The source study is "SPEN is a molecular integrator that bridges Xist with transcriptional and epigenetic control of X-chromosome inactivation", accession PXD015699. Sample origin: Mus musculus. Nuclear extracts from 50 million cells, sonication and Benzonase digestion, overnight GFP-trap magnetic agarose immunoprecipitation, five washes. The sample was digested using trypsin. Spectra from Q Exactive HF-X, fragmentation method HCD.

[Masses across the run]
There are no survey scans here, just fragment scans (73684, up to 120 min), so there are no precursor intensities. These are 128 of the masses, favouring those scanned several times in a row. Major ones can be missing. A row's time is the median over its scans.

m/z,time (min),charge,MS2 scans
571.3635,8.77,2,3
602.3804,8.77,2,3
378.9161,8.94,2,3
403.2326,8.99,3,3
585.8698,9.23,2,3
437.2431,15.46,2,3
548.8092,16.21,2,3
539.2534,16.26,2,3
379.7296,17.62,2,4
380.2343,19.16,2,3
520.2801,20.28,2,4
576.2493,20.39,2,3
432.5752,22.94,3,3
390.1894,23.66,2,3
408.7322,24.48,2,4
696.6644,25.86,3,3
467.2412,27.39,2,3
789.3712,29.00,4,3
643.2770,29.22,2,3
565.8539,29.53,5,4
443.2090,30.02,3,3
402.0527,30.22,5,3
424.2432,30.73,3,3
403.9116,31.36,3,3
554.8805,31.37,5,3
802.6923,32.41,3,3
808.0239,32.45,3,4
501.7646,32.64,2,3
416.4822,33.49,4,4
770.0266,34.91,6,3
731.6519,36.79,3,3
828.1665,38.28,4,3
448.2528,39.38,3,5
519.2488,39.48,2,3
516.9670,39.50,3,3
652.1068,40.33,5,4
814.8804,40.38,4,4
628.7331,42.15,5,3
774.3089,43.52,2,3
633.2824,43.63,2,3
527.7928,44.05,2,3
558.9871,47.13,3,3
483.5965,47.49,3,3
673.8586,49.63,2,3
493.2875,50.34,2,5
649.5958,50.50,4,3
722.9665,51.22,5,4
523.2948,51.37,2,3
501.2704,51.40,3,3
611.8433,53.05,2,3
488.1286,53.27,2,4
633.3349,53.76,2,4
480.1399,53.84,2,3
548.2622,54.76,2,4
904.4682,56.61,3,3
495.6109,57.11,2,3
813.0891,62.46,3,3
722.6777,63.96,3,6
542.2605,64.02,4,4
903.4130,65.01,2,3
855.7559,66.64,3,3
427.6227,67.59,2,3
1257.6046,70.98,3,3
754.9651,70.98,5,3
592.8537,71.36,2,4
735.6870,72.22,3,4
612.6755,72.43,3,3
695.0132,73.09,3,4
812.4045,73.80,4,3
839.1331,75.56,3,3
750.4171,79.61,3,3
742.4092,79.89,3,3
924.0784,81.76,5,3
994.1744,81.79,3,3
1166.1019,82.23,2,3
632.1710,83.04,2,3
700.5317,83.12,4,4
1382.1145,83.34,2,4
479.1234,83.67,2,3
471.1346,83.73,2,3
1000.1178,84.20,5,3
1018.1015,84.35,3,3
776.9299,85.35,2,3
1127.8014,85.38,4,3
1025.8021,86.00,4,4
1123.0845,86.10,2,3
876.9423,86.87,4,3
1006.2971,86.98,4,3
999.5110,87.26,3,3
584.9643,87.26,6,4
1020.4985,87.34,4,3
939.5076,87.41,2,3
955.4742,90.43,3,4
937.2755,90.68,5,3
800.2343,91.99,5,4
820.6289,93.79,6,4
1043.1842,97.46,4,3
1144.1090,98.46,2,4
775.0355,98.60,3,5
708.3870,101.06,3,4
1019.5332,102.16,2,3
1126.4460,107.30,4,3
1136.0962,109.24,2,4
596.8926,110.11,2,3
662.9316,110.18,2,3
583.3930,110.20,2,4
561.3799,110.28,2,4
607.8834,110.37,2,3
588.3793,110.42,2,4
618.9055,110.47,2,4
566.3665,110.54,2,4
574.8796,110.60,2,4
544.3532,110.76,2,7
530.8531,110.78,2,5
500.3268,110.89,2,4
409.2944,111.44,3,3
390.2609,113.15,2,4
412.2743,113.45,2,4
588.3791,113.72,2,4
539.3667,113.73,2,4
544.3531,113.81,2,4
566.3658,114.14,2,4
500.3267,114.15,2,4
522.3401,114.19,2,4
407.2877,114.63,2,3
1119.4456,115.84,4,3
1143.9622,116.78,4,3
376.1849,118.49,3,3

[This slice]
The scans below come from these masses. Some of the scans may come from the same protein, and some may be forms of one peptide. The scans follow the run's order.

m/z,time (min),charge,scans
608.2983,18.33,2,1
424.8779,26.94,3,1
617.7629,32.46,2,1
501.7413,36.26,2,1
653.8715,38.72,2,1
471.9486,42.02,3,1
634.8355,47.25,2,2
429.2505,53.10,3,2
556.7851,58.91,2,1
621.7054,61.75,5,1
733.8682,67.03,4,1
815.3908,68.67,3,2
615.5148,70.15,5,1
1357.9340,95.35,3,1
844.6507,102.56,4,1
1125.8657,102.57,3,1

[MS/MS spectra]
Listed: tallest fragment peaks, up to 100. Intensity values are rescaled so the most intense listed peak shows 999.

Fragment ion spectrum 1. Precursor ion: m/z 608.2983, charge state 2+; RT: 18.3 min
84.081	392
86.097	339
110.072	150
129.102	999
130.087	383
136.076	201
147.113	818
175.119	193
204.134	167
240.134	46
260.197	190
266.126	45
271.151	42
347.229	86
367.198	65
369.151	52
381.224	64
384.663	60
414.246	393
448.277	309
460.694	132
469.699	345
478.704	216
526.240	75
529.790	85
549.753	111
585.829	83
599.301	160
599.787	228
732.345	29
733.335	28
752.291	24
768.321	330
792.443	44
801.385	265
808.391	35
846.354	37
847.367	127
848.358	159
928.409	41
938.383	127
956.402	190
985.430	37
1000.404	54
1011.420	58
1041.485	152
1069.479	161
Match: RNHGMGDTSIK [secure]
Marked peaks: {"84.081": "immonium K-NH3", "86.097": "immonium L/I", "110.072": "immonium H", "129.102": "y1-H2O", "130.087": "y1-NH3", "147.113": "y1", "260.197": "y2", "271.151": "b2", "347.229": "y3", "384.663": "b7++", "448.277": "y4", "469.699": "b9-H2O++", "478.704": "b9++", "526.240": "b10-H2O++", "599.787": "precursor-NH3++", "768.321": "b7", "808.391": "y8", "928.409": "a9", "938.383": "b9-H2O", "956.402": "b9", "1041.485": "y10-H2O", "1069.479": "b10"}

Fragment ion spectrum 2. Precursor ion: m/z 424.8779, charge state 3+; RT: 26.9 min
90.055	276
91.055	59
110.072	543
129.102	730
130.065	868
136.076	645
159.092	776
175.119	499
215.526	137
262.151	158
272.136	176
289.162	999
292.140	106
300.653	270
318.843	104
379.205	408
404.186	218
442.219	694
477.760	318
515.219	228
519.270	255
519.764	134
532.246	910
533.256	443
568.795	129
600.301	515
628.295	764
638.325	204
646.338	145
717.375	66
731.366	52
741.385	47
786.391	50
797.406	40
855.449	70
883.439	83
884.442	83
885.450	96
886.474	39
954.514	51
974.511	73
Match: NRGNWLQDNR [secure]
Marked peaks: {"159.092": "immonium W", "175.119": "y1", "272.136": "y2-NH3", "289.162": "y2", "404.186": "y3", "442.219": "b4", "515.219": "y4-NH3", "532.246": "y4", "600.301": "a5", "628.295": "b5", "741.385": "b6"}

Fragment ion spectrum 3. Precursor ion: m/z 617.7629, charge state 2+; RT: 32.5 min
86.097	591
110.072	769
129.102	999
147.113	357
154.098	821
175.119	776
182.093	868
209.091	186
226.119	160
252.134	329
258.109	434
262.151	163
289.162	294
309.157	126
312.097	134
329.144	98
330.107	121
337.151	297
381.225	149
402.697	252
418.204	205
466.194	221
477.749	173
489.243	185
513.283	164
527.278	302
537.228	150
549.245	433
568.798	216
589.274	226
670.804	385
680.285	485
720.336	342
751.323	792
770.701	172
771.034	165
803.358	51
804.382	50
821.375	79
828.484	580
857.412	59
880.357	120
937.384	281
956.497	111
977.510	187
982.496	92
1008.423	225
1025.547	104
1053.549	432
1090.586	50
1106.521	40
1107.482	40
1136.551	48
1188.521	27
Match: EPAGEAMMENR [secure]
Marked peaks: {"175.119": "y1", "209.091": "b2-H2O", "226.119": "int. PAG", "258.109": "int. AGE", "289.162": "y2", "329.144": "int. AGEA", "337.151": "b4-H2O", "418.204": "y3", "466.194": "b5-H2O", "537.228": "b6-H2O", "549.245": "y4", "680.285": "y5", "751.323": "y6", "880.357": "y7", "937.384": "y8", "1008.423": "y9"}

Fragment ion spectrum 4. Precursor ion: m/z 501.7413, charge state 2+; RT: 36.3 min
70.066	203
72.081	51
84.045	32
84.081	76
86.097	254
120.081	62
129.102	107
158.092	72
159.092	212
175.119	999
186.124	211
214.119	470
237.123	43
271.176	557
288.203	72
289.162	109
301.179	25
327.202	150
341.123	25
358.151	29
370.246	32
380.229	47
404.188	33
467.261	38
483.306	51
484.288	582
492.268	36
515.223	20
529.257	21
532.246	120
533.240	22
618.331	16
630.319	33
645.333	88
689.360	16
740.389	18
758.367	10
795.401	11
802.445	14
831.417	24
Compared with scan 2, this peptide measures about 270.14 Da lighter. The peaks in common include that scan's y1, y2, y3 and y4. Shifted by that mass: that scan's b5 to 358.151 (b3 here).
Match: GNWLQDNR [secure]
Marked peaks: {"84.045": "immonium Q-NH3", "86.097": "immonium L/I", "158.092": "y1-NH3", "159.092": "immonium W", "175.119": "y1", "289.162": "y2", "341.123": "b3-NH3", "358.151": "b3", "404.188": "y3", "515.223": "y4-NH3", "532.246": "y4", "645.333": "y5", "831.417": "y6"}

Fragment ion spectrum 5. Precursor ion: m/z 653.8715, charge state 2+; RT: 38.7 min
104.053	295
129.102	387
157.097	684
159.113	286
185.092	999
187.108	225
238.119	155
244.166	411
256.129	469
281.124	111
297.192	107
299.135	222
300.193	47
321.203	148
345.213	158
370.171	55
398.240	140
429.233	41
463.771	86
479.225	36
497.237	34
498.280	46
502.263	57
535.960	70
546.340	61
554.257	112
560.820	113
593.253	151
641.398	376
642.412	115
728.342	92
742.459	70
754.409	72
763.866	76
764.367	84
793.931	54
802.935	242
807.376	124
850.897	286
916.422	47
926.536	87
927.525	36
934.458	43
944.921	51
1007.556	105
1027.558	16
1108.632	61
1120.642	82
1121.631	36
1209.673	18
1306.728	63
Match: none found

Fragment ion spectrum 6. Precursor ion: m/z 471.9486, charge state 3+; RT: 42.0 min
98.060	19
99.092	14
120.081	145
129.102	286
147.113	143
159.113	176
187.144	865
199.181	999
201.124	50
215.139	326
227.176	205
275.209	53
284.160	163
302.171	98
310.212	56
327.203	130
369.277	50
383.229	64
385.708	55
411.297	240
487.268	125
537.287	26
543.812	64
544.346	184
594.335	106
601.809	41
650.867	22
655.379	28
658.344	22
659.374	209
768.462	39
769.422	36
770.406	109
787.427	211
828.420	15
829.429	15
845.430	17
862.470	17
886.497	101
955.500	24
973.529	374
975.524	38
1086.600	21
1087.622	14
Match: LITLSVQDAPTKK [secure]
Marked peaks: {"129.102": "y1-H2O", "147.113": "y1", "187.144": "int. IT-CO", "199.181": "a2", "201.124": "int. LS", "215.139": "int. IT", "227.176": "b2", "275.209": "y2", "284.160": "int. TLS-H2O", "302.171": "int. TLS", "310.212": "b3-H2O", "327.203": "int. PTK", "385.708": "y7-NH3++", "487.268": "y9++", "543.812": "y10++", "544.346": "y5", "594.335": "y11++", "659.374": "y6", "769.422": "y7-H2O", "770.406": "y7-NH3", "787.427": "y7", "886.497": "y8", "973.529": "y9"}

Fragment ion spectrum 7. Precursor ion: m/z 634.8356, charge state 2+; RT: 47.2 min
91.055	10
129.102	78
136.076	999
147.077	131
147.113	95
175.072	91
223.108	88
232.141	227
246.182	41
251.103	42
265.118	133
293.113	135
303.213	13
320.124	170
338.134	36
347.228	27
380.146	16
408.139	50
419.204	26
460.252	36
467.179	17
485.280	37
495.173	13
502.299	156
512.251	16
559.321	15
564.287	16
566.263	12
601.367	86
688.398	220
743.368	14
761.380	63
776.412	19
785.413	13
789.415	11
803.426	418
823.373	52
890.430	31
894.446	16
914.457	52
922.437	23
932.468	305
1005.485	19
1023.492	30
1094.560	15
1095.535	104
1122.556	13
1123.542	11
Match: RFDFEQVTVK [probable]
Marked peaks: {"129.102": "y1-H2O", "147.113": "y1", "246.182": "y2", "347.228": "y3", "419.204": "b3", "512.251": "b8++", "823.373": "b6", "894.446": "a7", "922.437": "b7", "1005.485": "b8-H2O", "1023.492": "b8", "1094.560": "y9-H2O", "1095.535": "y9-NH3", "1122.556": "b9"}

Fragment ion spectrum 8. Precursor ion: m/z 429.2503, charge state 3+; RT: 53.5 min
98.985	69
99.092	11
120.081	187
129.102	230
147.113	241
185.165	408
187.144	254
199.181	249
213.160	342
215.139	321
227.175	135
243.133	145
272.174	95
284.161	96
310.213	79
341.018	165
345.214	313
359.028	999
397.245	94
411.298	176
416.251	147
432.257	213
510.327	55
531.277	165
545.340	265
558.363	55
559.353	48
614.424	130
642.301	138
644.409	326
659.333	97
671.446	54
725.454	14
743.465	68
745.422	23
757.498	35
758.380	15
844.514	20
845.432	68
Against scan 6, the neutral mass is about 128.09 Da lighter. The peaks in common include that scan's b2 and y1. Moved by the same mass: scan 6's y5 to 416.251 (y4 here), y6 to 531.277 (y5 here), y7 to 659.333 (y6 here), y9 to 845.432 (y8 here).
Match: LITLSVQDAPTK [secure]
Marked peaks: {"129.102": "y1-H2O", "147.113": "y1", "199.181": "a2", "227.175": "b2", "310.213": "b3-H2O", "345.214": "y3", "416.251": "y4", "510.327": "b5-H2O", "531.277": "y5", "642.301": "y6-NH3", "659.333": "y6", "845.432": "y8"}

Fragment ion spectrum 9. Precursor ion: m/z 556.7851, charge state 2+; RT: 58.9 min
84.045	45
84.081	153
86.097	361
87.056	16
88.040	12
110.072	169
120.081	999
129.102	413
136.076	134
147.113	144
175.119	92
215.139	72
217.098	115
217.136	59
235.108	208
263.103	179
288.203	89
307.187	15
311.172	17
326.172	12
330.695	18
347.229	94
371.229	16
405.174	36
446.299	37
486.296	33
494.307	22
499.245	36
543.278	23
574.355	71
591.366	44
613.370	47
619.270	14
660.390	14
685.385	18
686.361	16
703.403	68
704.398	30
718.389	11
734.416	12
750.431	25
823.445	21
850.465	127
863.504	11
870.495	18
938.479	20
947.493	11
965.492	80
Compared with scan 7, this peptide measures about 156.10 Da lighter. Shared peaks include that scan's y1 and y3. Moved by the same mass: scan 7's b3 to 263.103 (b2 here).
Match: FDFEQVTVK [secure]
Marked peaks: {"84.045": "immonium E-H2O", "84.081": "immonium K-NH3", "88.040": "immonium D", "120.081": "immonium F", "129.102": "y1-H2O", "147.113": "y1", "215.139": "y4-NH3++", "235.108": "a2", "263.103": "b2", "347.229": "y3", "405.174": "int. FEQ", "446.299": "y4", "574.355": "y5", "685.385": "y6-H2O", "703.403": "y6", "850.465": "y7", "947.493": "y8-H2O", "965.492": "y8"}

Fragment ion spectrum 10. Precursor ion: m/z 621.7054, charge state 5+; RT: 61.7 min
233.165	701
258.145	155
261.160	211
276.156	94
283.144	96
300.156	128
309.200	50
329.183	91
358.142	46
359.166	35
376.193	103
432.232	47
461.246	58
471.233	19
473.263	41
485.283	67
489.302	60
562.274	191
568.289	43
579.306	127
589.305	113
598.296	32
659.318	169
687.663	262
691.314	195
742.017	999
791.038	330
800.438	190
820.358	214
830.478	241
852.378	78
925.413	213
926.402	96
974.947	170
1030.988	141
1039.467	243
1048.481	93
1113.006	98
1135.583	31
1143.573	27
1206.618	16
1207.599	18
Match: DDKEYQEYLKRPPESPPIVEEWNSR [probable]
Marked peaks: {"359.166": "y3-NH3", "376.193": "y3", "562.274": "y4", "598.296": "y15+++", "659.318": "b16+++", "691.314": "y5", "820.358": "y6", "1207.599": "b20++"}

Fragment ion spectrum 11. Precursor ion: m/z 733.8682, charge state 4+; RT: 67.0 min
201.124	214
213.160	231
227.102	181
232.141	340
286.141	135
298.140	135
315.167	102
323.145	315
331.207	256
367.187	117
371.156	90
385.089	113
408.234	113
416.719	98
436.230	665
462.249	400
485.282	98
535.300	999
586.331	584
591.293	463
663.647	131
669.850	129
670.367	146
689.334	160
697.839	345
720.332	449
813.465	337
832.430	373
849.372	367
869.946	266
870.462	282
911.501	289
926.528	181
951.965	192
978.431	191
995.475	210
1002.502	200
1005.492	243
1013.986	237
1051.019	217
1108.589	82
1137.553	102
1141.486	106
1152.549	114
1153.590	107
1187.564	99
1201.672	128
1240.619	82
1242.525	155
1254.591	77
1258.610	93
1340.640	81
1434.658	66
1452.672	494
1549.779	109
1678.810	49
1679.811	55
Match: ANHLVPEAPTVLTHPLTYEEEEMVGR [secure]
Marked peaks: {"201.124": "int. TV", "213.160": "int. LV", "227.102": "int. PE", "232.141": "y2", "298.140": "int. PEA", "323.145": "b3", "331.207": "y3", "408.234": "a4", "416.719": "b8++", "436.230": "b4", "462.249": "y4", "535.300": "b5", "591.293": "y5", "720.332": "y6", "832.430": "b8", "849.372": "y7", "951.965": "y16++", "978.431": "y8", "1002.502": "y17++", "1051.019": "y18++", "1141.486": "y9", "1240.619": "y22-NH3++", "1242.525": "y10", "1434.658": "y12-H2O", "1452.672": "y12"}

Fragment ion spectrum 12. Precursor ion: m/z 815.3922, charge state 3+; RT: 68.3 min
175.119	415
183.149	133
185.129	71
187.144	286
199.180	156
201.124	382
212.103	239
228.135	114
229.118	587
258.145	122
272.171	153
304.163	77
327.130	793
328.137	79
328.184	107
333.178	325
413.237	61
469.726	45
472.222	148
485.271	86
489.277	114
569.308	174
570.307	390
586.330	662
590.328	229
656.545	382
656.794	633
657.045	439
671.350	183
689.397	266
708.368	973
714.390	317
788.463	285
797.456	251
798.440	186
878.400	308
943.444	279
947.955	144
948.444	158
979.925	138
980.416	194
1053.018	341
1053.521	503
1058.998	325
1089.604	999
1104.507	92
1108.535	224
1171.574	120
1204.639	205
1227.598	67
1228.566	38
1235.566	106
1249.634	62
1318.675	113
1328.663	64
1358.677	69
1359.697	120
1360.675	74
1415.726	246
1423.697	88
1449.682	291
Match: VEVCKDESVDLEEFRNYLEK [probable]
Marked peaks: {"201.124": "a2", "229.118": "b2", "258.145": "y2-H2O", "328.184": "b3", "943.444": "y15++", "1058.998": "y17++", "1108.535": "y18++", "1227.598": "y9"}

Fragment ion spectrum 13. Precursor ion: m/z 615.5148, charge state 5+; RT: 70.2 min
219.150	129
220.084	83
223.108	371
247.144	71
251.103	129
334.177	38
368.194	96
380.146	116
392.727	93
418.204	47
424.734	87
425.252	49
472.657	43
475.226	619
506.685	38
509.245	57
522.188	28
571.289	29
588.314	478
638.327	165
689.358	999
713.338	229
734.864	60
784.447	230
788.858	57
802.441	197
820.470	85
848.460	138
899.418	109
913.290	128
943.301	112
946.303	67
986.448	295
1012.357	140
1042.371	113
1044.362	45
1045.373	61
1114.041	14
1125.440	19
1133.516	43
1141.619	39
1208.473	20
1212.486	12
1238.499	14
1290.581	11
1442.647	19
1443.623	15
Match: GRPPTEPLPDGWIMTFHNSGVPVYLHR [uncertain]
Marked peaks: {"368.194": "b7++", "392.727": "y6++", "424.734": "b8++", "638.327": "b6", "784.447": "y6", "820.470": "a8", "848.460": "b8", "1141.619": "y10"}

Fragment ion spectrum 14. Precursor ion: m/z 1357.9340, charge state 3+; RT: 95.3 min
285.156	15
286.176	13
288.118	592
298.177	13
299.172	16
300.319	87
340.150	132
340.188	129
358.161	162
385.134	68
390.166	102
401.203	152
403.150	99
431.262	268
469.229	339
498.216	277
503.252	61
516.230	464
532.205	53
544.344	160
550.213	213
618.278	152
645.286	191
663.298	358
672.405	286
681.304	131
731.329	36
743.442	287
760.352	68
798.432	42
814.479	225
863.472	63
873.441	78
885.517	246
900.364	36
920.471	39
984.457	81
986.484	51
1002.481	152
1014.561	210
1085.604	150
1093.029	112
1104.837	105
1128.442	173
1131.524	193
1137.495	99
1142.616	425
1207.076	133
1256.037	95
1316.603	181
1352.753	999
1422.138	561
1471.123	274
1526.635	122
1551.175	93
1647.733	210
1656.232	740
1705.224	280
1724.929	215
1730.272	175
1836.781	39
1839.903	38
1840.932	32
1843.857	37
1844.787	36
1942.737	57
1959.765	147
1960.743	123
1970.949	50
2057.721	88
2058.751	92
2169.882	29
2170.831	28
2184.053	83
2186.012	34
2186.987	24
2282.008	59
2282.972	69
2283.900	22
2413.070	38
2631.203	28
Match: SAELDFPLEEPDSMGGDSGS[Phospho]MDEKDPLGAEAAAGALGQVK [uncertain]; alternatively SAELDFPLEEPDSMGGDS[Phospho]GSMDEKDPLGAEAAAGALGQVK [uncertain]
Marked peaks (best match): {"285.156": "int. GQV", "288.118": "b3", "299.172": "int. LGQ", "340.150": "int. ELD-H2O", "340.188": "int. PLE", "358.161": "int. ELD", "401.203": "b4", "431.262": "y4", "469.229": "int. PLEE", "498.216": "b5-H2O", "516.230": "b5", "544.344": "y5", "645.286": "b6-H2O", "663.298": "b6", "672.405": "y7", "743.442": "y8", "760.352": "b7", "798.432": "y17++", "814.479": "y9", "873.441": "b8", "885.517": "y10", "920.471": "y19++", "984.457": "b9-H2O", "1002.481": "b9", "1014.561": "y11", "1085.604": "y12", "1131.524": "b10", "1142.616": "y13", "1207.076": "y26-H3PO4++", "1256.037": "y26++", "1352.753": "y15", "1422.138": "y30-H3PO4++", "1471.123": "y30++", "1526.635": "y31-H2O++", "1551.175": "y32-H3PO4++", "1647.733": "y33-H2O++", "1656.232": "y34-H3PO4++", "1705.224": "y34++", "1724.929": "y18", "1843.857": "y37-H3PO4++", "2184.053": "y23-H3PO4", "2282.008": "y23", "2631.203": "y28-H3PO4"}

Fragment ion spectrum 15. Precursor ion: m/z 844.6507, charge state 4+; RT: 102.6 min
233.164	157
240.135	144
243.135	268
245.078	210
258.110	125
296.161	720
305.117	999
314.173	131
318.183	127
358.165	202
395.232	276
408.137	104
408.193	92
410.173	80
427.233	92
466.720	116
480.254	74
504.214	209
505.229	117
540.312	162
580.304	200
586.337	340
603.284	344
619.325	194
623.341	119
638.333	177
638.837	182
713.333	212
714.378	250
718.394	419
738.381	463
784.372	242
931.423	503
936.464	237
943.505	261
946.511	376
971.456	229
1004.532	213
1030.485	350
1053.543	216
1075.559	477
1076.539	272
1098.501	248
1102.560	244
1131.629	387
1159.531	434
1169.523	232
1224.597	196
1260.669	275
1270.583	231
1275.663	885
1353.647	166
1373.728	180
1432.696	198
Match: RVEYAVLDELEDFTDNLELDEEGTGGFTAK [probable]
Marked peaks: {"580.304": "y6", "619.325": "b5", "718.394": "b6", "738.381": "y8", "946.511": "b8", "1075.559": "b9", "1224.597": "y12", "1353.647": "y13", "1432.696": "b12"}

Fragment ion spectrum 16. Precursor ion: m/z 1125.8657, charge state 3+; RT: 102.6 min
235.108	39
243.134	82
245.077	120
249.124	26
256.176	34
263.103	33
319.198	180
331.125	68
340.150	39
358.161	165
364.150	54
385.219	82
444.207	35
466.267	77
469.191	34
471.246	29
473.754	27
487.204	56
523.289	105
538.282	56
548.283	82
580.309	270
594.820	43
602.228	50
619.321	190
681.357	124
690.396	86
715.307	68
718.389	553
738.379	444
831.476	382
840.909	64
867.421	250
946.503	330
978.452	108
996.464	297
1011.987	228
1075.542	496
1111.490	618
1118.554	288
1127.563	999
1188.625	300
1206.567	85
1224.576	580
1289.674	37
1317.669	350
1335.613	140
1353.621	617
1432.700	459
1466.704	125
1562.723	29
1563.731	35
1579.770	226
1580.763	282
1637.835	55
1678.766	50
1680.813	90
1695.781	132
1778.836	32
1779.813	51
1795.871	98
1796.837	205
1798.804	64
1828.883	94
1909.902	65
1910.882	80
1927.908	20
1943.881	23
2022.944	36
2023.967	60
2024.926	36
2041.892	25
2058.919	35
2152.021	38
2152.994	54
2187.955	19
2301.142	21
Same neutral mass as scan 15, in a different charge state and at about the same time. Recurring here: that scan's b6, b8, b9, b12, y6, y8, y12 and y13.
Match: RVEYAVLDELEDFTDNLELDEEGTGGFTAK [secure]
Marked peaks: {"235.108": "int. YA", "243.134": "int. EL", "245.077": "int. DE", "249.124": "int. FT", "256.176": "b2", "263.103": "int. DF", "319.198": "y3", "331.125": "int. TDN", "340.150": "int. LDE-H2O", "358.161": "int. LDE", "364.150": "int. EYA", "385.219": "b3", "444.207": "int. TDNL", "466.267": "y4", "471.246": "int. LDEL", "473.754": "b8++", "487.204": "int. DELE", "523.289": "y5", "548.283": "b4", "580.309": "y6", "594.820": "b10++", "619.321": "b5", "681.357": "y7", "690.396": "a6", "718.389": "b6", "738.379": "y8", "831.476": "b7", "840.909": "b14++", "867.421": "y9", "946.503": "b8", "978.452": "y10-H2O", "996.464": "y10", "1011.987": "b17++", "1075.542": "b9", "1111.490": "y11", "1188.625": "b10", "1206.567": "y12-H2O", "1224.576": "y12", "1289.674": "a11", "1317.669": "b11", "1335.613": "y13-H2O", "1353.621": "y13", "1432.700": "b12", "1466.704": "y14", "1562.723": "b13-NH3", "1563.731": "y15-NH3", "1579.770": "b13", "1580.763": "y15", "1680.813": "b14", "1695.781": "y16", "1796.837": "y17", "1909.902": "b16", "1943.881": "y18", "2041.892": "y19-NH3", "2058.919": "y19", "2152.021": "b18", "2187.955": "y20"}

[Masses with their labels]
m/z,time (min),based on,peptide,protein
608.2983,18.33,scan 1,RNHGMGDTSIK,Dgcr8
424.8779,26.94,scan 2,NRGNWLQDNR,Ramac
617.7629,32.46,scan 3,EPAGEAMMENR,Dgcr8
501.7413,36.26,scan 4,GNWLQDNR,Ramac
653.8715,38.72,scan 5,unlabelled,-
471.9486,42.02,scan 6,LITLSVQDAPTKK,Dgcr8
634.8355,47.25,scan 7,RFDFEQVTVK,Dgcr8
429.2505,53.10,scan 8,LITLSVQDAPTK,Dgcr8
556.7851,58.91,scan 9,FDFEQVTVK,Dgcr8
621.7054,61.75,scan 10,DDKEYQEYLKRPPESPPIVEEWNSR,Ramac
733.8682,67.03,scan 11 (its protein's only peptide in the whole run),ANHLVPEAPTVLTHPLTYEEEEMVGR,Zbtb7b (rests on one peptide)
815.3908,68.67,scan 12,VEVCKDESVDLEEFRNYLEK,Dgcr8
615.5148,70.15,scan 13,GRPPTEPLPDGWIMTFHNSGVPVYLHR (uncertain),"Dgcr8, if the peptide is right"
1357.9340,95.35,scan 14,SAELDFPLEEPDSMGGDSGS[Phospho]MDEKDPLGAEAAAGALGQVK (site uncertain),Dgcr8
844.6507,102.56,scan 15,RVEYAVLDELEDFTDNLELDEEGTGGFTAK,Dgcr8
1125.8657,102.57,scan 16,RVEYAVLDELEDFTDNLELDEEGTGGFTAK,Dgcr8

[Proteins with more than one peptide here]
- Scans 1, 3, 6, 7, 8, 9, 12, 14, 15 and 16: 9 peptides of Microprocessor complex subunit DGCR8 (Dgcr8, Q9EQM6). These scans cover residues 13-23, 193-222, 385-424, 427-456, 489-501 and 630-640 of its 773 residues. Scan 13 may belong here too.
- Scans 2, 4 and 10: 3 peptides of RNA guanine-N7 methyltransferase activating subunit (Ramac, Q9CQY2). These scans cover residues 22-46 and 53-62 of its 119 residues.